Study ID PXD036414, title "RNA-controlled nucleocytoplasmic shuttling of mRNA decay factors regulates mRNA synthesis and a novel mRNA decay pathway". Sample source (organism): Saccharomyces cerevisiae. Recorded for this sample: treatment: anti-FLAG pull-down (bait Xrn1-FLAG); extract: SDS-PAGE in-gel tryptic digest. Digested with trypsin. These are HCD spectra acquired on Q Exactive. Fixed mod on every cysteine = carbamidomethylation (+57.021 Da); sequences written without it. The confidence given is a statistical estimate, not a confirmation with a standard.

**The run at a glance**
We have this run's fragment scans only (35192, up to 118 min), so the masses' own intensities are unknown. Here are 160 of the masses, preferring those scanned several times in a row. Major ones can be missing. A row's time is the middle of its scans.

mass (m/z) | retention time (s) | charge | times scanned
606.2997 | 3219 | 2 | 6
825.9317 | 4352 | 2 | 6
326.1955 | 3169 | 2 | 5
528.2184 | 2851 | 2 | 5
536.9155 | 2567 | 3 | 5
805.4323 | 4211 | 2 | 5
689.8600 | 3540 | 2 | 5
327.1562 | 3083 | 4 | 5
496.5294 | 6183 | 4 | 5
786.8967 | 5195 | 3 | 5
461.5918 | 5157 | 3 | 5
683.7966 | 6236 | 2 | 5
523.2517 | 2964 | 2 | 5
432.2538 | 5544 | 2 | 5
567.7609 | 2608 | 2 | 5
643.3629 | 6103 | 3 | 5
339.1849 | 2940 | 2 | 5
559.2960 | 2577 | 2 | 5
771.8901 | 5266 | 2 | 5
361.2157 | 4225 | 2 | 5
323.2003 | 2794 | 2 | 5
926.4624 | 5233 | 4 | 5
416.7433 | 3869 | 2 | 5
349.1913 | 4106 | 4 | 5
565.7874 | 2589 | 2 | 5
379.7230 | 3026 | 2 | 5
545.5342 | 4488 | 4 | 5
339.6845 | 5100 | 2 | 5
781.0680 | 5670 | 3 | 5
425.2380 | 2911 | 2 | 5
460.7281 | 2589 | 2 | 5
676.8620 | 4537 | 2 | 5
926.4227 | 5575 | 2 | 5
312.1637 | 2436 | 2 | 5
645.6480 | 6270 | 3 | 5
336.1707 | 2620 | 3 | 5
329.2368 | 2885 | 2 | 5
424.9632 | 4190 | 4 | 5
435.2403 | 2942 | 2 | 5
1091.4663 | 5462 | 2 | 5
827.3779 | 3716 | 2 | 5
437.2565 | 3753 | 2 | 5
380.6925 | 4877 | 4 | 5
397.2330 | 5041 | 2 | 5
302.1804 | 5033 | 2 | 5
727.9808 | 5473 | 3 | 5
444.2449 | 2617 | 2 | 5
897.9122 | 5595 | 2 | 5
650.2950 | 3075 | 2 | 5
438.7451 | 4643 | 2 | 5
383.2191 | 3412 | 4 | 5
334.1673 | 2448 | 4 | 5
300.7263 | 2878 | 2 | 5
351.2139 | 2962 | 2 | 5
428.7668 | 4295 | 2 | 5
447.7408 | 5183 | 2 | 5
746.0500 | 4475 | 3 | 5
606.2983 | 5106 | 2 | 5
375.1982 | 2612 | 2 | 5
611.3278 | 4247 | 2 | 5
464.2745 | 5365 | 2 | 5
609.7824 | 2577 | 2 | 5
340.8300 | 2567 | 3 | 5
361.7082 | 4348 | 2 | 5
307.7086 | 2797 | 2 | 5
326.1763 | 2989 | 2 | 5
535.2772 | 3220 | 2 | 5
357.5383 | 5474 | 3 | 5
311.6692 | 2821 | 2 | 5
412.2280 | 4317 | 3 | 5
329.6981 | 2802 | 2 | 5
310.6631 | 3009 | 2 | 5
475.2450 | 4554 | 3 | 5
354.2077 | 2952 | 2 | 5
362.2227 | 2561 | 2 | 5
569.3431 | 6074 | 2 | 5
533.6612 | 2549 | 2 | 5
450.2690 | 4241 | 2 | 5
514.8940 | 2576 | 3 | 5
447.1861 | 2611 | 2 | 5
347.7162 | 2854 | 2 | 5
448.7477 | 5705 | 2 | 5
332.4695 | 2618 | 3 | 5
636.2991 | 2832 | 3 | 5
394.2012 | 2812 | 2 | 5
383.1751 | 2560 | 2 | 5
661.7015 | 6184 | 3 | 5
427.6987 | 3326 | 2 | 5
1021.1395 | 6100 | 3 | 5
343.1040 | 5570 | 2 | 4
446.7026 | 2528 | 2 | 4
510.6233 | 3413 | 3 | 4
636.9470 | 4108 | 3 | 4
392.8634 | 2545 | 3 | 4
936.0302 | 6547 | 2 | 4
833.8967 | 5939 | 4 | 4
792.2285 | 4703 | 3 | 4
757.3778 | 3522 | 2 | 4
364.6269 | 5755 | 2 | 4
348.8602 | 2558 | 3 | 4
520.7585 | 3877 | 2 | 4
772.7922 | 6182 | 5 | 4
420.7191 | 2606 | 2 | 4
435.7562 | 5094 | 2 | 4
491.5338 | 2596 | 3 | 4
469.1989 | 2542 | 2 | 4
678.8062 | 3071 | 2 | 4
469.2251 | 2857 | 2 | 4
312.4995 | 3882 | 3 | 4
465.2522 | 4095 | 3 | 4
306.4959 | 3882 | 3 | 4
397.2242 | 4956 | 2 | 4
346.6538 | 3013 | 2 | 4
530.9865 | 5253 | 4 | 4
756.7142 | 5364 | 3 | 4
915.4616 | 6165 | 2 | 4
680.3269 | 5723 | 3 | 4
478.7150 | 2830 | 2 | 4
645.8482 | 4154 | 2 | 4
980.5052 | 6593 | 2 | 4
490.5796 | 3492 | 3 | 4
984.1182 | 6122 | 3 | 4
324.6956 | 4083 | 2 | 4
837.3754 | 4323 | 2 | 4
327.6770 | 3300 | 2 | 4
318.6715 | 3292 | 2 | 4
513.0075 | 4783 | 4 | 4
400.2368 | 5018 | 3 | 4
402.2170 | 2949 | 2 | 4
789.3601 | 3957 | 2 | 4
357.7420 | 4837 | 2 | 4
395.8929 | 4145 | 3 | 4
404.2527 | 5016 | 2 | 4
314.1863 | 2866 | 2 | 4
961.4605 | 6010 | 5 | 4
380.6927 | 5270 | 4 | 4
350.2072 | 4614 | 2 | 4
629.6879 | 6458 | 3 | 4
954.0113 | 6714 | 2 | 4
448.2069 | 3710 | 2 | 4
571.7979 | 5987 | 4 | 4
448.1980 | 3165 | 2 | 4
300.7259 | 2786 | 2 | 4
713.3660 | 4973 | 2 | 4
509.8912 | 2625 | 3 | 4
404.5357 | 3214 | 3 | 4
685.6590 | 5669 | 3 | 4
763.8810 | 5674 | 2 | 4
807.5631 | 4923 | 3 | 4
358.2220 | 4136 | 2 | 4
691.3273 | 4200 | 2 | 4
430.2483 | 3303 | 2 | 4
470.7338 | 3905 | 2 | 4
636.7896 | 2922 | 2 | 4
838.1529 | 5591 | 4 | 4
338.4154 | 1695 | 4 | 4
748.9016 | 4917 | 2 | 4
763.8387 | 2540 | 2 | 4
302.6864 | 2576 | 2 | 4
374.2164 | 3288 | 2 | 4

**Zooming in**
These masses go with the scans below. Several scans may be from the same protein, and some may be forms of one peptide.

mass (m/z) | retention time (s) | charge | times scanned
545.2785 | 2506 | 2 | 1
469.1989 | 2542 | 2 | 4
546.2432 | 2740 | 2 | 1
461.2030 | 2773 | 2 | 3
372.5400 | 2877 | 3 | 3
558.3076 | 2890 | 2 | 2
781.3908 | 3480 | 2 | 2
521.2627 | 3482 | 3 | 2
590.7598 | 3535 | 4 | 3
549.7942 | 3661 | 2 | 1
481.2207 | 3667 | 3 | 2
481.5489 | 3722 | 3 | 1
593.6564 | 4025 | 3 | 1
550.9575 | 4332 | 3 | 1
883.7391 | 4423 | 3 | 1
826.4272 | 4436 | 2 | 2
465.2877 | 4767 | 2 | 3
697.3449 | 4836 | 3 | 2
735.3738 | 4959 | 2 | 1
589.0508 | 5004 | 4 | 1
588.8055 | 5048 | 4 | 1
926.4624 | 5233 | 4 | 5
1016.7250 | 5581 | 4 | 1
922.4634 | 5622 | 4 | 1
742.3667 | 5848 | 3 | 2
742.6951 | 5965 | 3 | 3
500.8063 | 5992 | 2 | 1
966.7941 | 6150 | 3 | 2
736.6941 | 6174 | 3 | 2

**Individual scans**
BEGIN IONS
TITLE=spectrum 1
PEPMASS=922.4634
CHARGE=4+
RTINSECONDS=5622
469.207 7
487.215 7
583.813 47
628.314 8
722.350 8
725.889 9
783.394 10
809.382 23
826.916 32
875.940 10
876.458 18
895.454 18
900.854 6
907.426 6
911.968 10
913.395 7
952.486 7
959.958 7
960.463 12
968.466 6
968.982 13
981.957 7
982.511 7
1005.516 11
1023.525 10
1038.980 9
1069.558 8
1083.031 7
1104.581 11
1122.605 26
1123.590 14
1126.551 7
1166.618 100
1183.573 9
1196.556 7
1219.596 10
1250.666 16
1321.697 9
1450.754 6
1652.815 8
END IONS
Peptide matches: {"ELLNMLHTAVQANSNNNAVSN[Deamidated]GQVPSSQELQHLK": "90%"}
Source protein: m7GpppN-mRNA hydrolase (DCP2, P53550)
Peak identities:
- y10, 1166.618
- y10²⁺, 583.813
- y15²⁺, 826.916
- b10, 1122.605
- y16²⁺, 876.458
- b11, 1250.666
- y18²⁺, 968.982
- y18-NH3²⁺, 960.463
- b9-H2O, 1005.516
- b10-H2O, 1104.581
- y17²⁺, 911.968
- b16²⁺, 875.940
- y14²⁺, 783.394
- b9, 1023.525
- y13²⁺, 725.889
- y22²⁺, 1183.573
- b12, 1321.697
- y20³⁺, 722.350
- y15, 1652.815
- y9, 1069.558
- b18-NH3²⁺, 959.958
- y21²⁺, 1126.551
- b8, 952.486
- y20²⁺, 1083.031
- b18²⁺, 968.466
- y13, 1450.754

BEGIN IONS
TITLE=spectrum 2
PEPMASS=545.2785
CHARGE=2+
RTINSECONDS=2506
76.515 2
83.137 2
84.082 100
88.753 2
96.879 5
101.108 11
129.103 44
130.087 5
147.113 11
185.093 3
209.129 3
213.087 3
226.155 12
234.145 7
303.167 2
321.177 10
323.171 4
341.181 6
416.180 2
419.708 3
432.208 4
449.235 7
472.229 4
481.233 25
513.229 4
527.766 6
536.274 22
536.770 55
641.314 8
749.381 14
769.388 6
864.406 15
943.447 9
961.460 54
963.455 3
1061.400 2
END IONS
Peptide matches: {"KPDSNVQSSK": "99%"}
Source protein: m7GpppN-mRNA hydrolase (DCP2, P53550)
Peak identities:
- imm(K-NH3), 84.082
- p-NH3²⁺, 536.770
- y9, 961.460
- y1-H2O, 129.103
- y9²⁺, 481.233
- p-H2O²⁺, 536.274
- y8, 864.406
- y7, 749.381
- b2, 226.155
- a1, 101.108
- y1, 147.113
- y3, 321.177
- b9, 943.447
- y2, 234.145
- y4, 449.235
- b3, 341.181
- b7, 769.388
- y1-NH3, 130.087
- b3-H2O, 323.171
- b9²⁺, 472.229
- y4-NH3, 432.208
- int(PDSNV), 513.229
- b2-NH3, 209.129
- b8-H2O²⁺, 419.708
- int(PD), 213.087
- int(PD-CO), 185.093
- y3-H2O, 303.167
- int(DSNV), 416.180

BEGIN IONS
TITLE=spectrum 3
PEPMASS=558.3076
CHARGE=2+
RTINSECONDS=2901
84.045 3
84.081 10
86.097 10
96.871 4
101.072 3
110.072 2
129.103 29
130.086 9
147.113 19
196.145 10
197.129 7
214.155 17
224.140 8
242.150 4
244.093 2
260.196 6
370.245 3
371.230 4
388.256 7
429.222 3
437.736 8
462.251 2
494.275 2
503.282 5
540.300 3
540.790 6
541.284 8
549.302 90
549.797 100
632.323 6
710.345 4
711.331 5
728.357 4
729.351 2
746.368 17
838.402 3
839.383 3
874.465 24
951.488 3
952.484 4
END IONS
Peptide matches: {"QIKNEDQLK": "99%"}
Source protein: m7GpppN-mRNA hydrolase (DCP2, P53550)
Peak identities:
- p-NH3²⁺, 549.797
- p-H2O²⁺, 549.302
- y1-H2O, 129.103
- y7, 874.465
- y1, 147.113
- y6, 746.368
- a2, 214.155
- imm(L/I), 86.097
- imm(K-NH3), 84.081
- y1-NH3, 130.086
- b2-H2O, 224.140
- y7²⁺, 437.736
- y3, 388.256
- y2, 260.196
- y5, 632.323
- y4, 503.282
- b6-NH3, 711.331
- b2, 242.150
- b6-H2O, 710.345
- b6, 728.357
- y3-NH3, 371.230
- b7-H2O, 838.402
- b3, 370.245
- b8-H2O, 951.488
- y7-NH3²⁺, 429.222
- a1, 101.072
- imm(E-H2O), 84.045
- b7-NH3, 839.383
- y8²⁺, 494.275
- int(NE), 244.093

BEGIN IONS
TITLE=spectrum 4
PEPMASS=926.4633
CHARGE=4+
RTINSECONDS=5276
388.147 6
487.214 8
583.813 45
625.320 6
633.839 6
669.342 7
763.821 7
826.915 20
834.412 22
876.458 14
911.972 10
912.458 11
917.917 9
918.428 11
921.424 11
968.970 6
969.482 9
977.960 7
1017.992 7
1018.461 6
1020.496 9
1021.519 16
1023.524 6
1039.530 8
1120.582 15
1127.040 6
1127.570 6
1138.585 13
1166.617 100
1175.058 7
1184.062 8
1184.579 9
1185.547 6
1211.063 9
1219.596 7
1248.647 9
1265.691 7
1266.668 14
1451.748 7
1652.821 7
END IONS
Relative to scan 1, the neutral mass is about 16.00 Da heavier. The peaks in common include that scan's y10, y10²⁺, y16²⁺ and y17²⁺. Shifted by that mass: that scan's b9 to 1039.530, b10 to 1138.585, b11 to 1266.668.
Peptide matches: {"ELLNM[Oxidation]LHTAVQANSNNNAVSN[Deamidated]GQVPSSQELQHLK": "80%", "something unlisted": "20%"}
Source protein: m7GpppN-mRNA hydrolase (DCP2, P53550), if the peptide is right
Peak identities:
- y10, 1166.617
- y10²⁺, 583.813
- b15²⁺, 826.915
- b9-H2O, 1021.519
- b10-H2O, 1120.582
- y16²⁺, 876.458
- b11, 1266.668
- b10, 1138.585
- y26³⁺, 912.458
- y17²⁺, 911.972
- b11-H2O, 1248.647
- b23-NH3²⁺, 1211.063
- b9, 1039.530
- y22-NH3²⁺, 1175.058
- b13, 1451.748
- b23²⁺, 1219.596
- b15, 1652.821
- y11, 1265.691
- b12²⁺, 669.342
- b11²⁺, 633.839
- b11-NH3²⁺, 625.320
- int(SN[Deamidated]GQ), 388.147
- b21²⁺, 1127.040

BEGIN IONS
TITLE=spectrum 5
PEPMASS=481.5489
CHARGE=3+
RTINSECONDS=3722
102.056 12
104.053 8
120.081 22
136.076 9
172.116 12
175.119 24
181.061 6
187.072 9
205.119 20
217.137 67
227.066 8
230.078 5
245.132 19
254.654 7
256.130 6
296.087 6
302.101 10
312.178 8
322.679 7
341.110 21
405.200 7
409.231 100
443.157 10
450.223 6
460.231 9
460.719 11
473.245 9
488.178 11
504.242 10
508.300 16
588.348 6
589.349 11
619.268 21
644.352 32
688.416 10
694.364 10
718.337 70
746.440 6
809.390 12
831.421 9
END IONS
Peptide matches: {"EN[Deamidated]NFQDGEVPHR": "65%", "ENN[Deamidated]FQDGEVPHR": "30%"}
Positional isomers that this scan does not fully resolve.
Source protein: m7GpppN-mRNA hydrolase (DCP2, P53550)
Peak identities for the leading candidate:
- y3, 409.231
- y1, 175.119
- imm(F), 120.081
- b3-H2O, 341.110
- y3²⁺, 205.119
- y4, 508.300
- y7, 809.390
- a1, 102.056
- b4-H2O, 488.178
- y8-NH3²⁺, 460.719
- y6, 694.364
- int(DGE), 302.101
- int(GE), 187.072
- b2-H2O, 227.066
- y2, 312.178
- y7²⁺, 405.200
- y4²⁺, 254.654
- int(N[Deamidated]N), 230.078

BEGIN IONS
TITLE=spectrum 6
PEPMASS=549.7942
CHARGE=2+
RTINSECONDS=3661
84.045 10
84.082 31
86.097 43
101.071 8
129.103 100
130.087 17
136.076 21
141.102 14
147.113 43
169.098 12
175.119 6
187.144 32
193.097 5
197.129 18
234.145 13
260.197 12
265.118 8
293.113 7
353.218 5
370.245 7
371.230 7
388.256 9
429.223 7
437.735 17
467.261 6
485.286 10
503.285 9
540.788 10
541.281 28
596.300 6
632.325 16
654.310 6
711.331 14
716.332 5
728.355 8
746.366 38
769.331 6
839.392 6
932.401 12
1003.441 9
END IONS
Against scan 3, this peptide measures about 17.03 Da lighter. The peaks in common include that scan's y1, y2, y3, y4, y5, y6 and y7²⁺. Shifted by that mass: that scan's b3 to 353.218, b6 to 711.331.
Peptide matches: {"[Gln->pyro-Glu]-QIKNEDQLK": "99%"}
Source protein: m7GpppN-mRNA hydrolase (DCP2, P53550)
Peak identities:
- y1-H2O, 129.103
- y1, 147.113
- imm(L/I), 86.097
- y6, 746.366
- imm(K-NH3), 84.082
- p-NH3²⁺, 541.281
- a2, 197.129
- y1-NH3, 130.087
- y7²⁺, 437.735
- y5, 632.325
- b6, 711.331
- y2, 260.197
- p-H2O²⁺, 540.788
- a1, 84.045
- y4, 503.285
- y3, 388.256
- y6-H2O, 728.355
- imm(Q), 101.071
- y7-NH3²⁺, 429.223
- y3-H2O, 370.245
- y3-NH3, 371.230
- b7, 839.392
- b4, 467.261
- b5, 596.300
- b3, 353.218

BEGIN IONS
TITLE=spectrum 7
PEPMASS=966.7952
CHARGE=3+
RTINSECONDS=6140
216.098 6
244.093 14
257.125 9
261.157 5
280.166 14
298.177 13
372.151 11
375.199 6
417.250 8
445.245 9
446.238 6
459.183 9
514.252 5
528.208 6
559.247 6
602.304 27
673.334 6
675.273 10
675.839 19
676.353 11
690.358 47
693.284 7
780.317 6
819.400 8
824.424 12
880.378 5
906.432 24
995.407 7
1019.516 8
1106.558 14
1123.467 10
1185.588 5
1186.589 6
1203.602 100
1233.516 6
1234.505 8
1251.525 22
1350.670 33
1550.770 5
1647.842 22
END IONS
Peptide matches: {"DQQSSFSSQQQPSIFPSLSEPFANNK": "99%"}
Source protein: m7GpppN-mRNA hydrolase (DCP2, P53550)
Peak identities:
- y11, 1203.602
- y6, 690.358
- y12, 1350.670
- y11²⁺, 602.304
- y8, 906.432
- b11, 1251.525
- y15, 1647.842
- y12²⁺, 675.839
- int(PSI-H2O), 280.166
- b2, 244.093
- y10, 1106.558
- int(PSI), 298.177
- y15²⁺, 824.424
- b3, 372.151
- b6-H2O, 675.273
- b10, 1123.467
- int(QQ), 257.125
- b4, 459.183
- int(PSIF), 445.245
- y9, 1019.516
- y7, 819.400
- b11-NH3, 1234.505
- b6, 693.284
- b9, 995.407
- y3, 375.199
- b5-H2O, 528.208
- y11-H2O 13C, 1186.589
- y4, 446.238
- a2, 216.098
- b11-H2O, 1233.516
- y6-NH3, 673.334
- b7, 780.317
- int(PSLSE), 514.252
- y11-H2O, 1185.588
- y2, 261.157

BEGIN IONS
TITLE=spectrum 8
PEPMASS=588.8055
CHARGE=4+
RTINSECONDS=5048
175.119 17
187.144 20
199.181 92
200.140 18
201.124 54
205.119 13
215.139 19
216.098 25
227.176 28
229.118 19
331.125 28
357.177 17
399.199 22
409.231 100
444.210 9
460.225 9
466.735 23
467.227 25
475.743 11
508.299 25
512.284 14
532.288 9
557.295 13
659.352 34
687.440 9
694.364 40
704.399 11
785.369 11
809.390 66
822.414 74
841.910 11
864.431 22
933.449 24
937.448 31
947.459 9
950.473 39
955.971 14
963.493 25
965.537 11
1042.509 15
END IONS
Peptide matches: {"LISQDILKENNFQDGEVPHR": "99%"}
Source protein: m7GpppN-mRNA hydrolase (DCP2, P53550)
Peak identities:
- y3, 409.231
- a2, 199.181
- y7, 809.390
- int(IS), 201.124
- y6, 694.364
- y8, 937.448
- int(SQD), 331.125
- b2, 227.176
- b17-H2O²⁺, 963.493
- y4, 508.299
- int(SQ), 216.098
- int(DI), 229.118
- y1, 175.119
- int(QDI), 357.177
- y16²⁺, 955.971
- y3²⁺, 205.119
- b5, 557.295
- y13²⁺, 785.369
- y14²⁺, 841.910
- y16-NH3²⁺, 947.459
- int(ISQD), 444.210
- y8-H2O²⁺, 460.225
Probable second peptide in the scan: NLQYFIHDK (2+), giving y3 399.199, y4 512.284, y5 659.352, y6 822.414, y7 950.473

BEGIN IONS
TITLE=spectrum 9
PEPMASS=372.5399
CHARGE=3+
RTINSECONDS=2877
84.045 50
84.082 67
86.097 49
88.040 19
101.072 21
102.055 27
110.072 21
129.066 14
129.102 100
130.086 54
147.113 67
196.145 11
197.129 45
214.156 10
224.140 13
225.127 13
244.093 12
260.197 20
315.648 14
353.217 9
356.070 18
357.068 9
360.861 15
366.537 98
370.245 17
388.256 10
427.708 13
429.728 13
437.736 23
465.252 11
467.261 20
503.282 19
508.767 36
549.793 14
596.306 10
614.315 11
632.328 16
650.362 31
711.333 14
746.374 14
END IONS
Same neutral mass as scan 3, in a different charge state and at about the same time. Shared peaks include scan 3's b3, y1, y2, y3, y4, y5, y6 and y7²⁺.
Peptide matches: {"QIKNEDQLK": "99%"}
Source protein: m7GpppN-mRNA hydrolase (DCP2, P53550)
Peak identities:
- y1-H2O, 129.102
- p-H2O³⁺, 366.537
- y1, 147.113
- imm(K-NH3), 84.082
- y1-NH3, 130.086
- imm(E-H2O), 84.045
- imm(L/I), 86.097
- imm(E), 102.055
- y7²⁺, 437.736
- a1, 101.072
- y2, 260.197
- b4-NH3, 467.261
- y4, 503.282
- imm(D), 88.040
- b3, 370.245
- y5, 632.328
- y6, 746.374
- b6-NH3, 711.333
- b2-H2O, 224.140
- int(NE), 244.093
- y5-H2O, 614.315
- y3, 388.256
- b5-NH3, 596.306
- a2, 214.156
- b3-NH3, 353.217

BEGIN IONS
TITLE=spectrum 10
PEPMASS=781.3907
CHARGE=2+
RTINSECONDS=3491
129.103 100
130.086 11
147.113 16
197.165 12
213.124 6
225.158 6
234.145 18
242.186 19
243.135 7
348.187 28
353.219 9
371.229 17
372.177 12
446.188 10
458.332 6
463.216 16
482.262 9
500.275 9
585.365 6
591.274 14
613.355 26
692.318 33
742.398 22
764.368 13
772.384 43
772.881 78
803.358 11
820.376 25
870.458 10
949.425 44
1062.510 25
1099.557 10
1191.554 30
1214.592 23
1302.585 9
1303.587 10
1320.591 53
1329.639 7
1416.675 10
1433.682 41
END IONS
Peptide matches: {"KLEELEQTQDNSK": "99%"}
Source protein: m7GpppN-mRNA hydrolase (DCP2, P53550)
Peak identities:
- y1-H2O, 129.103
- p-NH3²⁺, 772.881
- y11, 1320.591
- y8, 949.425
- p-H2O²⁺, 772.384
- y12, 1433.682
- y6, 692.318
- y10, 1191.554
- y3, 348.187
- b5, 613.355
- y7, 820.376
- y9, 1062.510
- b10, 1214.592
- b6, 742.398
- b2, 242.186
- y2, 234.145
- b3, 371.229
- y4, 463.216
- y1, 147.113
- y5, 591.274
- int(LEE), 372.177
- y1-NH3, 130.086
- y7-NH3, 803.358
- b9, 1099.557
- y4-NH3, 446.188
- b7, 870.458
- y11-H2O 13C, 1303.587
- b3-H2O, 353.219
- b4, 500.275
- b4-H2O, 482.262
- y11-H2O, 1302.585
- int(LE), 243.135
- b2-NH3, 225.158
- a5, 585.365

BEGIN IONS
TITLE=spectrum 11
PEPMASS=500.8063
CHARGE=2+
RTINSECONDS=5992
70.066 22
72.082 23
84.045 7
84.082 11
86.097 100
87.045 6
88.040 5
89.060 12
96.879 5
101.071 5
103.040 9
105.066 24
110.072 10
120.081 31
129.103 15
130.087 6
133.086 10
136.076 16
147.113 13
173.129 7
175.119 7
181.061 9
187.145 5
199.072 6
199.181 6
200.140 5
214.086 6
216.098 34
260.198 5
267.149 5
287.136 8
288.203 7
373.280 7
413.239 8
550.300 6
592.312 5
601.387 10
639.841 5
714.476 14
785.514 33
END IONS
Peptide matches: {"SQALLDLLK": "99%"}
Source protein: m7GpppN-mRNA hydrolase (DCP2, P53550)
Peak identities:
- imm(L/I), 86.097
- b2, 216.098
- y7, 785.514
- y1-H2O, 129.103
- y6, 714.476
- y1, 147.113
- imm(K-NH3), 84.082
- y5, 601.387
- int(ALLD), 413.239
- b3, 287.136
- y3, 373.280
- imm(Q-NH3), 84.045
- b2-NH3, 199.072
- y1-NH3, 130.087
- imm(Q), 101.071
- y2, 260.198
- imm(D), 88.040

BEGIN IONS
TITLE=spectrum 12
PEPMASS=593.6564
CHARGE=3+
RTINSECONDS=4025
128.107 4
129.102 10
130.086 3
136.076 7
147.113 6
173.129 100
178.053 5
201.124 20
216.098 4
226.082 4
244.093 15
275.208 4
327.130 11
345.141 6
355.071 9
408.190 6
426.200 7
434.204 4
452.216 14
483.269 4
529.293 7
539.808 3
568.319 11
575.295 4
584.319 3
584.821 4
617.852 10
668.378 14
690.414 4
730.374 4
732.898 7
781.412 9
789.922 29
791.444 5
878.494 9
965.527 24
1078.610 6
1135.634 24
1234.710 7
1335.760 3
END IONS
Peptide matches: {"SINETVGLSSTTNTVKK": "99%"}
Source protein: m7GpppN-mRNA hydrolase (DCP2, P53550)
Peak identities:
- a2, 173.129
- y15²⁺, 789.922
- y9, 965.527
- y11, 1135.634
- b2, 201.124
- int(NE), 244.093
- y13²⁺, 668.378
- int(NET-H2O), 327.130
- y11²⁺, 568.319
- y12²⁺, 617.852
- y1-H2O, 129.102
- y15-NH3²⁺, 781.412
- y8, 878.494
- y14²⁺, 732.898
- b4-H2O, 426.200
- y12, 1234.710
- int(NET), 345.141
- y10, 1078.610
- y1, 147.113
- y2, 275.208
- y9²⁺, 483.269
- int(TN), 216.098
- int(NE-H2O), 226.082
- y6, 690.414
- y10²⁺, 539.808
- y13, 1335.760
- y1-NH3, 130.086

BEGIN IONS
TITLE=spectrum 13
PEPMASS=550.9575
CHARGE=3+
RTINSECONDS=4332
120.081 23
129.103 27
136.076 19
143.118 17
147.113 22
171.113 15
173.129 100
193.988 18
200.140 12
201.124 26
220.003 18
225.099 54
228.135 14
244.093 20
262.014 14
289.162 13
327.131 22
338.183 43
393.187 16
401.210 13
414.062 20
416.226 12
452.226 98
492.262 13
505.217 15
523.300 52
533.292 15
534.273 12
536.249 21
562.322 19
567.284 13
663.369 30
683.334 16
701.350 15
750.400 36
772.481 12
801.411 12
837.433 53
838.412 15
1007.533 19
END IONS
Relative to scan 12, the neutral mass is about 128.10 Da lighter. The peaks in common include scan 12's b2 and y1. Moved by the same mass: scan 12's y6 to 562.322 (y5 here), y8 to 750.400 (y7 here), y9 to 837.433 (y8 here), y11 to 1007.533 (y10 here).
Peptide matches: {"SINETVGLSSTTNTVK": "99%"}
Source protein: m7GpppN-mRNA hydrolase (DCP2, P53550)
Peak identities:
- a2, 173.129
- y8, 837.433
- y7, 750.400
- y6, 663.369
- y1-H2O, 129.103
- b2, 201.124
- y1, 147.113
- y5, 562.322
- y10, 1007.533
- b7-H2O, 683.334
- b7, 701.350

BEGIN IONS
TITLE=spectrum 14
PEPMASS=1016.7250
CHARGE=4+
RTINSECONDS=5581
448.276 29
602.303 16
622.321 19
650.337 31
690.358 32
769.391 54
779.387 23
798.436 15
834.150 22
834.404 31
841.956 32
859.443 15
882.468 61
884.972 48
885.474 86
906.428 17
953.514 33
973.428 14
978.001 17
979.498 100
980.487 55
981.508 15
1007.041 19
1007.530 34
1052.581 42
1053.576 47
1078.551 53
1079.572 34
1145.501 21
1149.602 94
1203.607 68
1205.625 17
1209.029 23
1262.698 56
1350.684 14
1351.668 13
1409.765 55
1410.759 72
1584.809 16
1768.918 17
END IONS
Against scan 7, the neutral mass is about 1165.51 Da heavier. The peaks in common include that scan's y6, y8, y11, y11²⁺ and y12.
Peptide matches: {"EQSGEHNQQKDQQSSFSSQQQPSIFPSLSEPFANNK": "60%", "something unlisted": "40%"}
Source protein: m7GpppN-mRNA hydrolase (DCP2, P53550), if the peptide is right
Peak identities:
- y11, 1203.607
- y6, 690.358
- b21²⁺, 1209.029
- y8, 906.428
- y11²⁺, 602.303
- y12, 1350.684
- b17²⁺, 973.428

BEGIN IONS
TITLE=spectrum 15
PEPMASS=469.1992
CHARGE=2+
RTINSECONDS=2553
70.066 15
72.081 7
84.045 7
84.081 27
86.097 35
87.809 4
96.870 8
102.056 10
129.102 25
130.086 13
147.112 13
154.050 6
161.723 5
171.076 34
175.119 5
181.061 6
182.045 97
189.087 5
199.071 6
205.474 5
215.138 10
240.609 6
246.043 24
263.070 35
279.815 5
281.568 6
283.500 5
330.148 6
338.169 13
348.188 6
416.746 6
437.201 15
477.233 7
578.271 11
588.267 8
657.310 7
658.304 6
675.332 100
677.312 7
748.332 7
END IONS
Peptide matches: {"DM[Oxidation]PTESNK": "99%"}
Source protein: m7GpppN-mRNA hydrolase (DCP2, P53550)
Peak identities:
- y6, 675.332
- b2, 263.070
- imm(K-NH3), 84.081
- y1-H2O, 129.102
- p-CH4SO²⁺, 437.201
- imm(P), 70.066
- y6²⁺, 338.169
- y1, 147.112
- y1-NH3, 130.086
- y5, 578.271
- imm(E), 102.056
- y4, 477.233
- imm(E-H2O), 84.045
- y6-NH3, 658.304
- b2-CH4SO, 199.071
- y3, 348.188

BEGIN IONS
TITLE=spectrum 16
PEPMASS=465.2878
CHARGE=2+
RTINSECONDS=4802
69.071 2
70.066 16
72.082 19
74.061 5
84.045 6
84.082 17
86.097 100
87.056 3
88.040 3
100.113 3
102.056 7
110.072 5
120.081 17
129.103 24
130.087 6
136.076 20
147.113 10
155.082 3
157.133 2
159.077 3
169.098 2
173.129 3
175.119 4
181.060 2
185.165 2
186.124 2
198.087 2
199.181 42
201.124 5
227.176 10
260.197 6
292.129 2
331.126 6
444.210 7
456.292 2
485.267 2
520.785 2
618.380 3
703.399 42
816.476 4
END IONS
Peptide matches: {"LISQDILK": "70%", "IINDTLIK": "25%"}
The fragments do not clearly separate these candidates.
Source protein: m7GpppN-mRNA hydrolase (DCP2, P53550), if the peptide is right
Peak identities for the leading candidate:
- imm(L/I), 86.097
- a2, 199.181
- y6, 703.399
- y1-H2O, 129.103
- imm(K-NH3), 84.082
- y1, 147.113
- b2, 227.176
- int(ISQD), 444.210
- int(SQD), 331.126
- imm(Q-NH3), 84.045
- y1-NH3, 130.087
- y2, 260.197
- int(IS), 201.124
- y7, 816.476
- imm(D), 88.040
- int(IS-CO), 173.129

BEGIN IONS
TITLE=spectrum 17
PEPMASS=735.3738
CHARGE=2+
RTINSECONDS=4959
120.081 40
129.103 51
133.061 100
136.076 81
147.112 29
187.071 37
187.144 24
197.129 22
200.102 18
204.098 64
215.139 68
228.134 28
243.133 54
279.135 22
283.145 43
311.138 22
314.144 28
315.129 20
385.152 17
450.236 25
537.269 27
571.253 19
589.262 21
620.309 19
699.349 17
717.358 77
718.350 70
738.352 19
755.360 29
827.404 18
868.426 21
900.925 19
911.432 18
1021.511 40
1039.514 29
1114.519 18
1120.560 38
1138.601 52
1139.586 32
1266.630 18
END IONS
Peptide matches: {"ELLNM[Oxidation]LHTAVQAN": "95%"}
Source protein: m7GpppN-mRNA hydrolase (DCP2, P53550)
Peak identities:
- y1, 133.061
- a2, 215.139
- y2, 204.098
- b2, 243.133
- b10, 1138.601
- b9-H2O, 1021.511
- b10-H2O, 1120.560
- y2-NH3, 187.071
- b9, 1039.514
- y3-H2O, 314.144
- y3-NH3, 315.129
- y10, 1114.519
- b11, 1266.630

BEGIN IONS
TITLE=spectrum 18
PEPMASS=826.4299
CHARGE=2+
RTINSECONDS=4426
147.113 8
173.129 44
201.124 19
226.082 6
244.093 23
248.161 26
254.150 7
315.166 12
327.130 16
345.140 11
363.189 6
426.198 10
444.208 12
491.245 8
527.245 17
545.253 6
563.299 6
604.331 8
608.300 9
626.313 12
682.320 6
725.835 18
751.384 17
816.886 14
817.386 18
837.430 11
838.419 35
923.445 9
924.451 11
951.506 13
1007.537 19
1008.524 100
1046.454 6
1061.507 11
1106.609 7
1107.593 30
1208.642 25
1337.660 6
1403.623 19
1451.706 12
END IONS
Compared with scan 13, this peptide measures about 0.99 Da heavier. Shared peaks include scan 13's b2 and y1. Shifted by that mass: that scan's y7 to 751.384, y8 to 838.419, y10 to 1008.524.
Peptide matches: {"SINETVGLSSTTN[Deamidated]TVK": "80%", "something unlisted": "20%"}
Source protein: m7GpppN-mRNA hydrolase (DCP2, P53550), if the peptide is right
Peak identities:
- y10, 1008.524
- a2, 173.129
- y8, 838.419
- y11, 1107.593
- y12, 1208.642
- int(NE), 244.093
- b2, 201.124
- y7, 751.384
- b5-H2O, 527.245
- int(NET-H2O), 327.130
- y9, 951.506
- b3, 315.166
- b4, 444.208
- b6-H2O, 626.313
- y14, 1451.706
- int(NET), 345.140
- b4-H2O, 426.198
- y1, 147.113
- b5, 545.253
- int(NE-H2O), 226.082
- y13, 1337.660
- y5, 563.299

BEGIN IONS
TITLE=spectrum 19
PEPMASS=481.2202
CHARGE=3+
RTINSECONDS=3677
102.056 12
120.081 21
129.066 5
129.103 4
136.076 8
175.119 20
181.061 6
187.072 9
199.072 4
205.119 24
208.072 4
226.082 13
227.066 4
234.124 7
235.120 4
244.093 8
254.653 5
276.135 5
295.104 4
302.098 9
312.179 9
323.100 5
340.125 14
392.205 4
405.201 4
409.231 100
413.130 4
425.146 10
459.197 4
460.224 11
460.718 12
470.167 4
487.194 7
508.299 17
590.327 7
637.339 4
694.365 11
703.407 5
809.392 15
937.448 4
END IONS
Against scan 8, the neutral mass is about 910.55 Da lighter. The peaks in common include scan 8's y1, y3, y3²⁺, y4, y6, y7 and y8.
Peptide matches: {"ENNFQDGEVPHR": "99%"}
Source protein: m7GpppN-mRNA hydrolase (DCP2, P53550)
Peak identities:
- y3, 409.231
- y3²⁺, 205.119
- imm(F), 120.081
- y1, 175.119
- y4, 508.299
- y7, 809.392
- b3-H2O, 340.125
- b2-H2O, 226.082
- y8-NH3²⁺, 460.718
- a1, 102.056
- y8-H2O²⁺, 460.224
- y6, 694.365
- int(GE), 187.072
- int(DGE), 302.098
- y2, 312.179
- b2, 244.093
- b4-H2O, 487.194
- y4²⁺, 254.653
- int(FQ), 276.135
- y8, 937.448
- y7²⁺, 405.201
- y3-NH3, 392.205
- b2-NH3, 227.066
- y5, 637.339
- int(PH), 235.120

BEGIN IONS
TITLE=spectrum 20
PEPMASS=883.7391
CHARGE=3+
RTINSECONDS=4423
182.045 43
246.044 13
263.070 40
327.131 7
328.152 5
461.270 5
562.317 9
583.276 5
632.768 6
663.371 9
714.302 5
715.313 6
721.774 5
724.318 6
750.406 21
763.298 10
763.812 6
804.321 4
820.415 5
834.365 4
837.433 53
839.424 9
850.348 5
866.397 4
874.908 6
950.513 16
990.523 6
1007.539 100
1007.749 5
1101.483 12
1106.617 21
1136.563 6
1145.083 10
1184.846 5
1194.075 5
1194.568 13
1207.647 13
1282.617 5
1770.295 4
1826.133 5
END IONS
Peptide matches: {"DM[Oxidation]PT[Phospho]ESNKSINETVGLSSTTNTVK": "35%", "DM[Oxidation]PTES[Phospho]NKSINETVGLSSTTNTVK": "30%", "DM[Oxidation]PTESNKS[Phospho]INETVGLSSTTNTVK": "30%"}
Positional isomers that this scan does not fully resolve.
Source protein: m7GpppN-mRNA hydrolase (DCP2, P53550)
Peak identities for the leading candidate:
- y10, 1007.539
- y8, 837.433
- b2, 263.070
- y11, 1106.617
- y7, 750.406
- y9, 950.513
- y12, 1207.647
- y22²⁺ 13C, 1194.568
- b10-H3PO4, 1101.483
- y22-H3PO4²⁺, 1145.083
- b13-H2O²⁺, 763.298
- y6, 663.371
- y5, 562.317
- y19²⁺, 990.523
- y4, 461.270
- y8-NH3, 820.415
- y22²⁺, 1194.075
- b15²⁺, 850.348
- b12²⁺, 721.774

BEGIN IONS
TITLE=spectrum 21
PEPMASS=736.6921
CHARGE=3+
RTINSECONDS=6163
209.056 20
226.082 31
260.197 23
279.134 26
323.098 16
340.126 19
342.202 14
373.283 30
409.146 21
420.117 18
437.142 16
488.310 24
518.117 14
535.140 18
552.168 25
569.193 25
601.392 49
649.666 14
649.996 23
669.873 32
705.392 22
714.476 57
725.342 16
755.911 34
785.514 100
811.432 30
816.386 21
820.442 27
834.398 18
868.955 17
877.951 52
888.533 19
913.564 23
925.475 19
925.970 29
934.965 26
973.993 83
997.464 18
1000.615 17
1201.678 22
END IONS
Against scan 11, this peptide measures about 1207.46 Da heavier. Shared peaks include scan 11's y2, y3, y5, y6 and y7.
Peptide matches: {"[Gln->pyro-Glu]-QNNNDETAHSNSQALLDLLK": "99%"}
Source protein: m7GpppN-mRNA hydrolase (DCP2, P53550)
Peak identities:
- y7, 785.514
- y6, 714.476
- y16²⁺, 877.951
- y5, 601.392
- y14²⁺, 755.911
- y12²⁺, 669.873
- b2, 226.082
- y3, 373.283
- y15-H2O²⁺, 811.432
- y17-H2O²⁺, 925.970
- y15²⁺, 820.442
- y17²⁺, 934.965
- b5, 569.193
- b5-NH3, 552.168
- y4, 488.310
- y2, 260.197
- y8, 913.564
- y11, 1201.678
- y13²⁺, 705.392
- b2-NH3, 209.056
- b3, 340.126
- b3-NH3, 323.098
- b4-NH3, 437.142
- int(LLD), 342.202

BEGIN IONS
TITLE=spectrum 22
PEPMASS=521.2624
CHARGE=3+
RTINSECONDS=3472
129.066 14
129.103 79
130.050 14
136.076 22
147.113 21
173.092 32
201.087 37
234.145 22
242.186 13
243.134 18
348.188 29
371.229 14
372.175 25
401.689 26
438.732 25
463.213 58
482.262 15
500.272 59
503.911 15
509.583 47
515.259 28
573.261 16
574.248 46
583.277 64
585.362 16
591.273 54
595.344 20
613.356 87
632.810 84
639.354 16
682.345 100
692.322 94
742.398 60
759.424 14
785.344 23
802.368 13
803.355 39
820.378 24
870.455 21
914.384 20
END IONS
The same neutral mass as scan 10, at another charge and at about the same time. The peaks in common include scan 10's b7, y1, y2, y3, y4, y5, y6 and y7.
Peptide matches: {"KLEELEQTQDNSK": "99%"}
Source protein: m7GpppN-mRNA hydrolase (DCP2, P53550)
Peak identities:
- y6, 692.322
- b5, 613.356
- y1-H2O, 129.103
- b6, 742.398
- b4, 500.272
- y4, 463.213
- y5, 591.273
- y5-NH3, 574.248
- y7-NH3, 803.355
- y3, 348.188
- p-H2O³⁺, 515.259
- y7-H2O²⁺, 401.689
- int(LEE), 372.175
- y7, 820.378
- y2, 234.145
- y1, 147.113
- b7, 870.455
- b5-H2O, 595.344
- int(LE), 243.134
- a5, 585.362
- y5-H2O, 573.261
- b4-H2O, 482.262
- b3, 371.229
- y7-H2O, 802.368
- b2, 242.186

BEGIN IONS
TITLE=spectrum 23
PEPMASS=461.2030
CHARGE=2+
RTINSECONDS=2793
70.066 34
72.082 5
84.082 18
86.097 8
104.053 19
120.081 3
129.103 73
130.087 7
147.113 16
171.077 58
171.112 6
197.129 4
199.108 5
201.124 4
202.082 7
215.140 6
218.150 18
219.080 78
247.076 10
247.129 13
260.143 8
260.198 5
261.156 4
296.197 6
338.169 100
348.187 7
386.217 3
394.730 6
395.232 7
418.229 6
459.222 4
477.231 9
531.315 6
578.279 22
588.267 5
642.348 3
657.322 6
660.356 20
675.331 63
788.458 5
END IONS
Against scan 15, the neutral mass is about 15.99 Da lighter. The peaks in common include scan 15's y1, y3, y4, y5, y6 and y6²⁺. Shifted by that mass: that scan's b2 to 247.076.
Peptide matches: {"DMPTESNK": "99%"}
Source protein: m7GpppN-mRNA hydrolase (DCP2, P53550)
Peak identities:
- y6²⁺, 338.169
- a2, 219.080
- y1-H2O, 129.103
- y6, 675.331
- imm(P), 70.066
- y5, 578.279
- imm(M), 104.053
- imm(K-NH3), 84.082
- y1, 147.113
- b2, 247.076
- y4, 477.231
- int(SN), 202.082
- y3, 348.187
- y1-NH3, 130.087
- int(PT-CO), 171.112
- y6-H2O, 657.322
- int(PT), 199.108
- y4-H2O, 459.222
- y2, 261.156

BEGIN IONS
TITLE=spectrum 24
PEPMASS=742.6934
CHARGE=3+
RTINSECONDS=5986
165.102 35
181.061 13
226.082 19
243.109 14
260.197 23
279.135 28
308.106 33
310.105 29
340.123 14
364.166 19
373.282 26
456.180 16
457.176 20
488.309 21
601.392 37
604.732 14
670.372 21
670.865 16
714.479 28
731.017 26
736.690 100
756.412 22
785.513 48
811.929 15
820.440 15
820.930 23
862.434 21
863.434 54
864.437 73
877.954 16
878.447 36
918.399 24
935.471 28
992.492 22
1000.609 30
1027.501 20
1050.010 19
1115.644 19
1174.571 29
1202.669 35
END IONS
Relative to scan 21, this peptide measures about 18.00 Da heavier. The peaks in common include that scan's y2, y3, y4, y5, y6 and y7.
Peptide matches: {"QNNNDETAHSN[Deamidated]SQALLDLLK": "98%"}
Source protein: m7GpppN-mRNA hydrolase (DCP2, P53550)
Peak identities:
- p-H2O³⁺, 736.690
- y7, 785.513
- y5, 601.392
- y16²⁺, 878.447
- y11, 1202.669
- y9, 1000.609
- y6, 714.479
- y17²⁺, 935.471
- y3, 373.282
- b17-H2O²⁺, 918.399
- y2, 260.197
- y15²⁺, 820.930
- y18²⁺, 992.492
- y14²⁺, 756.412
- y4, 488.309
- y12²⁺, 670.372
- y10, 1115.644
- b2-NH3, 226.082
- y15-H2O²⁺, 811.929
- b3-NH3, 340.123
- b11-H2O²⁺, 604.732
- b2, 243.109

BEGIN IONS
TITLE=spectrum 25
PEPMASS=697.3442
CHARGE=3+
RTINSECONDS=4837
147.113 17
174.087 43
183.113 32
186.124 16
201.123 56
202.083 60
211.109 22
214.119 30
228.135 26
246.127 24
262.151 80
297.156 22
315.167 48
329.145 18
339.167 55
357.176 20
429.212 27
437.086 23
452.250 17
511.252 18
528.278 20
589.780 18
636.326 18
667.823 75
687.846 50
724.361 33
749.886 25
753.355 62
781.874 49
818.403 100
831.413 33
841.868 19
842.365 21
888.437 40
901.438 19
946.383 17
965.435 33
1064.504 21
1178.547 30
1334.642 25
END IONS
Peptide matches: {"NSLNVDIGVNVM[Oxidation]PSEKDSR": "99%"}
Source protein: m7GpppN-mRNA hydrolase (DCP2, P53550)
Peak identities:
- y7, 818.403
- y2, 262.151
- y12²⁺, 667.823
- b2, 202.083
- int(SL), 201.123
- y14²⁺, 781.874
- b3, 315.167
- a2, 174.087
- y16²⁺, 888.437
- y8, 965.435
- y15²⁺, 831.413
- y13²⁺, 724.361
- int(SL-H2O), 183.113
- y10, 1178.547
- int(NV), 214.119
- b4, 429.212
- int(LN), 228.135
- y12, 1334.642
- b3-H2O, 297.156
- y9, 1064.504
- b5, 528.278
- y8-CH4SO, 901.438
- b5-NH3, 511.252
- y10²⁺, 589.780
- int(NVD), 329.145
- int(NV-CO), 186.124

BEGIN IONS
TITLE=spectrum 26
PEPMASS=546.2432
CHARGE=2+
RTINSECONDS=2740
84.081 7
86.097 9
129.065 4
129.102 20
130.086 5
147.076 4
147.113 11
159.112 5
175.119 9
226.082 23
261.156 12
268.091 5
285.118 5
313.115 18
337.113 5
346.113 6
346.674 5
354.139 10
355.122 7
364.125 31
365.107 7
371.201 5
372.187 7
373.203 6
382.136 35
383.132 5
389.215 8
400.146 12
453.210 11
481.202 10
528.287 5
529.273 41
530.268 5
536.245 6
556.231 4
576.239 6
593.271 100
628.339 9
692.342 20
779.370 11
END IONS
Peptide matches: {"[Gln->pyro-Glu]-QNSSVGM[Oxidation]QNK": "99%"}
Source protein: m7GpppN-mRNA hydrolase (DCP2, P53550)
Peak identities:
- y5, 593.271
- y5-CH4SO, 529.273
- b4-H2O, 382.136
- b2, 226.082
- y1-H2O, 129.102
- y6, 692.342
- b3, 313.115
- y2, 261.156
- b4, 400.146
- y7, 779.370
- y1, 147.113
- b5-H2O, 481.202
- y6-CH4SO, 628.339
- y3, 389.215
- imm(K-NH3), 84.081
- y3-NH3, 372.187
- y5-NH3, 576.239
- y4, 536.245
- y6²⁺, 346.674
- a3, 285.118
- y3-H2O, 371.201
- y1-NH3, 130.086
- b6, 556.231

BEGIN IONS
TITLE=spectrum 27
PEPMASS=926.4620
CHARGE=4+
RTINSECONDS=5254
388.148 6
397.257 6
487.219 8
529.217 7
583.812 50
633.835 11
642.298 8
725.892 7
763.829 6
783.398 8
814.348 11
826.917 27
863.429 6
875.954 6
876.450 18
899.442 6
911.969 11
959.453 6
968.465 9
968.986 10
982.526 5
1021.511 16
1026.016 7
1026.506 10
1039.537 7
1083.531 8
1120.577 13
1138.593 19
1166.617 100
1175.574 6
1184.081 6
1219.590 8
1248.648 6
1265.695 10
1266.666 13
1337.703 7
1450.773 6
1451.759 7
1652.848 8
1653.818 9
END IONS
Compared with scan 1, this peptide measures about 15.99 Da heavier. The peaks in common include scan 1's y10²⁺, y13, y13²⁺, y14²⁺, y15, y16²⁺, y17²⁺ and y18²⁺. Moved by the same mass: scan 1's b9 to 1039.537, b10 to 1138.593, b11 to 1266.666, b12 to 1337.703.
Peptide matches: {"ELLNM[Oxidation]LHTAVQANSNNNAVSN[Deamidated]GQVPSSQELQHLK": "90%"}
Source protein: m7GpppN-mRNA hydrolase (DCP2, P53550)
Peak identities:
- y10, 1166.617
- y10²⁺, 583.812
- b15²⁺, 826.917
- b10, 1138.593
- y16²⁺, 876.450
- b9-H2O, 1021.511
- b10-H2O, 1120.577
- b11, 1266.666
- y17²⁺, 911.969
- b11²⁺, 633.835
- y18²⁺, 968.986
- y11, 1265.695
- b31²⁺, 1653.818
- b23²⁺, 1219.590
- y15, 1652.848
- y14²⁺, 783.398
- b9, 1039.537
- b12, 1337.703
- b13, 1451.759
- y13²⁺, 725.892
- b19²⁺, 1026.016
- y13, 1450.773
- int(SN[Deamidated]GQ), 388.148
- b11-H2O, 1248.648
- y3, 397.257
- y8, 982.526

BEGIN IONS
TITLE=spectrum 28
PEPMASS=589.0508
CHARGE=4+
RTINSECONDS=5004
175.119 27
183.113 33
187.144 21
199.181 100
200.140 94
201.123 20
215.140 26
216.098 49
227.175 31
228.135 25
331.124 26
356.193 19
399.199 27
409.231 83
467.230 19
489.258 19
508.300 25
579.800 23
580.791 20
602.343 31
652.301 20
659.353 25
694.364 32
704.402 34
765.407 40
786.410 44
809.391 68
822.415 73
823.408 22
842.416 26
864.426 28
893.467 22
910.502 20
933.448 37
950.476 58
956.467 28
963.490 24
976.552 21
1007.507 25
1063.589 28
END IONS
Peptide matches: {"LISQDILKENN[Deamidated]FQDGEVPHR": "35%", "LISQDILKEN[Deamidated]NFQDGEVPHR": "35%", "LISQDILKENNFQ[Deamidated]DGEVPHR": "15%", "something unlisted": "15%"}
Positional isomers that this scan does not fully resolve.
Source protein: m7GpppN-mRNA hydrolase (DCP2, P53550)
Peak identities for the leading candidate:
- a2, 199.181
- y3, 409.231
- y7, 809.391
- y6, 694.364
- b2, 227.175
- y16²⁺, 956.467
- y1, 175.119
- int(SQD), 331.124
- y14²⁺, 842.416
- y4, 508.300

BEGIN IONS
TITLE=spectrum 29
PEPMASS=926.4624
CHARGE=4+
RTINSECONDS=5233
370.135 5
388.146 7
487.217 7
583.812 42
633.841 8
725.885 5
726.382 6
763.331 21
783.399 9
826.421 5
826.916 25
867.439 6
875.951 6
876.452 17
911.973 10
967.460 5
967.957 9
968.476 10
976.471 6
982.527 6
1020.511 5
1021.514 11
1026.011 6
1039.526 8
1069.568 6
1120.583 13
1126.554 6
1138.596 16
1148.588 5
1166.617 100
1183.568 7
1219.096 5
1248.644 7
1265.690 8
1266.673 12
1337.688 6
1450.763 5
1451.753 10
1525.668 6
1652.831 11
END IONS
Same precursor as scan 27 and at about the same time. Shared peaks include that scan's y10, y10²⁺, y11, y13, y13²⁺, y14²⁺, y16²⁺ and y17²⁺.
Peptide matches: {"ELLNM[Oxidation]LHTAVQANSNNNAVSN[Deamidated]GQVPSSQELQHLK": "95%", "ELLNM[Oxidation]LHTAVQANSNNNAVSNGQ[Deamidated]VPSSQELQHLK": "5%"}
Positional isomers that this scan does not fully resolve.
Source protein: m7GpppN-mRNA hydrolase (DCP2, P53550)
Peak identities for the leading candidate:
- y10, 1166.617
- y10²⁺, 583.812
- b15²⁺, 826.916
- y16²⁺, 876.452
- b10, 1138.596
- b10-H2O, 1120.583
- b11, 1266.673
- b15, 1652.831
- b9-H2O, 1021.514
- b8, 968.476
- y17²⁺, 911.973
- b13, 1451.753
- y14²⁺, 783.399
- b18-NH3²⁺, 967.957
- y11, 1265.690
- b9, 1039.526
- b11²⁺, 633.841
- y22²⁺, 1183.568
- b11-H2O, 1248.644
- int(SN[Deamidated]GQ), 388.146
- b12, 1337.688
- y9, 1069.568
- b18²⁺, 976.471
- b19²⁺, 1026.011
- b13²⁺, 726.382
- b7, 867.439
- y21²⁺, 1126.554
- y8, 982.527
- y23²⁺, 1219.096
- y13²⁺, 725.885
- y13, 1450.763
- y10-H2O, 1148.588
- b18-H2O²⁺, 967.460

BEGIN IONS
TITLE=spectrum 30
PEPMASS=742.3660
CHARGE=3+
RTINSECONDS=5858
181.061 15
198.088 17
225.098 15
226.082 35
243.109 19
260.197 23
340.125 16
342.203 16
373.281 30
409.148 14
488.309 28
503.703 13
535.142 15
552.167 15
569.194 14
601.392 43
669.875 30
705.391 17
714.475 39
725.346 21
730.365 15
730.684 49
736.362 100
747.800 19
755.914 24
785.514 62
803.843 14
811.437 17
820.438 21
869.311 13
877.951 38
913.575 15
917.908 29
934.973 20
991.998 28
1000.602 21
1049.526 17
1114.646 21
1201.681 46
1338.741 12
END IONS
Compared with scan 24, the neutral mass is about 0.98 Da lighter. Recurring here: scan 24's b2, y2, y3, y4, y5, y6, y7 and y9. Moved by the same mass, divided by the ion's charge: that scan's y10 to 1114.646, y11 to 1201.681, y12²⁺ to 669.875, y14²⁺ to 755.914, y15²⁺ to 820.438.
Peptide matches: {"QNNNDETAHSNSQALLDLLK": "99%"}
Source protein: m7GpppN-mRNA hydrolase (DCP2, P53550)
Peak identities:
- p-H2O³⁺, 736.362
- y7, 785.514
- y11, 1201.681
- y5, 601.392
- y6, 714.475
- y16²⁺, 877.951
- b2-NH3, 226.082
- y12²⁺, 669.875
- y3, 373.281
- b17-H2O²⁺, 917.908
- y4, 488.309
- y18²⁺, 991.998
- y14²⁺, 755.914
- y2, 260.197
- y9, 1000.602
- y15²⁺, 820.438
- y10, 1114.646
- y17²⁺, 934.973
- b14-NH3²⁺, 747.800
- b2, 243.109
- y13²⁺, 705.391
- y15-H2O²⁺, 811.437
- int(LLD), 342.203
- b3-NH3, 340.125
- b2-H2O, 225.098
- y8, 913.575
- b15-H2O²⁺, 803.843
- b5-NH3, 569.194
- b9-H2O²⁺, 503.703
- y12, 1338.741

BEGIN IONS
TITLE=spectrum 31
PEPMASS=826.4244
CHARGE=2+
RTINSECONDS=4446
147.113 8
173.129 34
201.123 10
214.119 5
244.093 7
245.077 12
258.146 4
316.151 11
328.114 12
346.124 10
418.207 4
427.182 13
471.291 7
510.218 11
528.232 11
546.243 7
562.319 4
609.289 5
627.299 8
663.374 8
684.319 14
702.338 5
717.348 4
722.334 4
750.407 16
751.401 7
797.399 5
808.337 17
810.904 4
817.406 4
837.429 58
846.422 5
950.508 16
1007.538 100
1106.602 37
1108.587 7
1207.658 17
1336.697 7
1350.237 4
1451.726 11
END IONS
Against scan 13, this peptide measures about 0.98 Da heavier. Recurring here: scan 13's b2, y1, y5, y6, y7, y8 and y10. Moved by the same mass: that scan's b7 to 702.338.
Peptide matches: {"SIN[Deamidated]ETVGLSSTTNTVK": "99%"}
Source protein: m7GpppN-mRNA hydrolase (DCP2, P53550)
Peak identities:
- y10, 1007.538
- y8, 837.429
- y11, 1106.602
- a2, 173.129
- y12, 1207.658
- y7, 750.407
- y9, 950.508
- b7-H2O, 684.319
- b4-H2O, 427.182
- int(N[Deamidated]E), 245.077
- int(N[Deamidated]ET-H2O), 328.114
- b3, 316.151
- y14, 1451.726
- b5-H2O, 528.232
- b2, 201.123
- int(N[Deamidated]ET), 346.124
- y6, 663.374
- y1, 147.113
- b6-H2O, 627.299
- b5, 546.243
- y13, 1336.697
- b8-H2O, 797.399
- b7, 702.338
- y14-H2O²⁺, 717.348
- p-H2O²⁺, 817.406
- y5, 562.319
- int(TVG), 258.146

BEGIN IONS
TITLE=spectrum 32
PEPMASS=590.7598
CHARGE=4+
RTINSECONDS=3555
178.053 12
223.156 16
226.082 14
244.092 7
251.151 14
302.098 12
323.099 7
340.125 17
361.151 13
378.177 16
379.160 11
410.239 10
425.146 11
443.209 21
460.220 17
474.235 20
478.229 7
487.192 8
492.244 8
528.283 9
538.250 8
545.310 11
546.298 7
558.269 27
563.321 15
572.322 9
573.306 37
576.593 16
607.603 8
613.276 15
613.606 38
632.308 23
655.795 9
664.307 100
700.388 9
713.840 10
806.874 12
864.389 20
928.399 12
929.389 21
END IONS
Against scan 19, this peptide measures about 918.37 Da heavier. Shared peaks include scan 19's b2. Shifted by that mass, divided by the ion's charge: that scan's y3²⁺ to 664.307 (y11²⁺ here), y4²⁺ to 713.840 (y12²⁺ here), y7²⁺ to 864.389 (y15²⁺ here).
Peptide matches: {"ENNFQDGEVPHRDM[Oxidation]PTESNK": "90%"}
Source protein: m7GpppN-mRNA hydrolase (DCP2, P53550)
Peak identities:
- y11²⁺, 664.307
- y11-CH4SO²⁺, 632.308
- y11³⁺, 443.209
- y15²⁺, 864.389
- b3-H2O, 340.125
- y15³⁺, 576.593
- b2-H2O, 226.082
- y14²⁺, 806.874
- int(DGE), 302.098
- y12²⁺, 713.840
- y11-NH3²⁺, 655.795
- y14³⁺, 538.250
- b4-H2O, 487.192
- b2, 244.092

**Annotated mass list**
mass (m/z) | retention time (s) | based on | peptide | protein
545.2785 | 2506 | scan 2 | KPDSNVQSSK | DCP2
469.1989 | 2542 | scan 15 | DM[Oxidation]PTESNK | DCP2
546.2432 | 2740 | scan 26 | [Gln->pyro-Glu]-QNSSVGM[Oxidation]QNK | DCP2
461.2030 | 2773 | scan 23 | DMPTESNK | DCP2
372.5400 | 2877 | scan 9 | QIKNEDQLK | DCP2
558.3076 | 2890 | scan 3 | QIKNEDQLK | DCP2
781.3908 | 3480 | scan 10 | KLEELEQTQDNSK | DCP2
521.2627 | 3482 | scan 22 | KLEELEQTQDNSK | DCP2
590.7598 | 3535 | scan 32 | ENNFQDGEVPHRDM[Oxidation]PTESNK | DCP2
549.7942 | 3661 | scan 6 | [Gln->pyro-Glu]-QIKNEDQLK | DCP2
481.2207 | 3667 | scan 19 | ENNFQDGEVPHR | DCP2
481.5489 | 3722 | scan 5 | EN[Deamidated]NFQDGEVPHR (site uncertain) | DCP2
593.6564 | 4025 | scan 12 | SINETVGLSSTTNTVKK | DCP2
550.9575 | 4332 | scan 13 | SINETVGLSSTTNTVK | DCP2
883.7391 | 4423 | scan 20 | DM[Oxidation]PT[Phospho]ESNKSINETVGLSSTTNTVK (site uncertain) | DCP2
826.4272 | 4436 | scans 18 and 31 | SIN[Deamidated]ETVGLSSTTNTVK | DCP2
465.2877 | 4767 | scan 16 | LISQDILK (uncertain) | DCP2, if the peptide is right
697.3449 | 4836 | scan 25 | NSLNVDIGVNVM[Oxidation]PSEKDSR | DCP2
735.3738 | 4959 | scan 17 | ELLNM[Oxidation]LHTAVQAN | DCP2
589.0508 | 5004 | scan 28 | LISQDILKENN[Deamidated]FQDGEVPHR (site uncertain) | DCP2
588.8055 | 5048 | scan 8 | LISQDILKENNFQDGEVPHR | DCP2
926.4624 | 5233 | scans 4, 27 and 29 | ELLNM[Oxidation]LHTAVQANSNNNAVSN[Deamidated]GQVPSSQELQHLK (site uncertain) | DCP2
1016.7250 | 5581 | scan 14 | EQSGEHNQQKDQQSSFSSQQQPSIFPSLSEPFANNK (uncertain) | DCP2, if the peptide is right
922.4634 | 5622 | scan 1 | ELLNMLHTAVQANSNNNAVSN[Deamidated]GQVPSSQELQHLK | DCP2
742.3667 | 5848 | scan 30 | QNNNDETAHSNSQALLDLLK | DCP2
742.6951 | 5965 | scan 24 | QNNNDETAHSN[Deamidated]SQALLDLLK | DCP2
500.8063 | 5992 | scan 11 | SQALLDLLK | DCP2
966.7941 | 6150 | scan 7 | DQQSSFSSQQQPSIFPSLSEPFANNK | DCP2
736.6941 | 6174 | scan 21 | [Gln->pyro-Glu]-QNNNDETAHSNSQALLDLLK | DCP2

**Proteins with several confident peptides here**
- Scans 1, 2, 3, 5, 6, 7, 8, 9, 10, 11, 12, 13, 15, 17, 19, 20, 21, 22, 23, 24, 25, 26, 27, 28, 29, 30, 31 and 32: 17 peptides of m7GpppN-mRNA hydrolase (DCP2, P53550). These scans cover residues 240-248, 272-305, 316-341, 451-460, 478-497, 547-565, 605-614 and 641-698 of its 970 residues. Scans 4, 14, 16 and 18 may belong here too.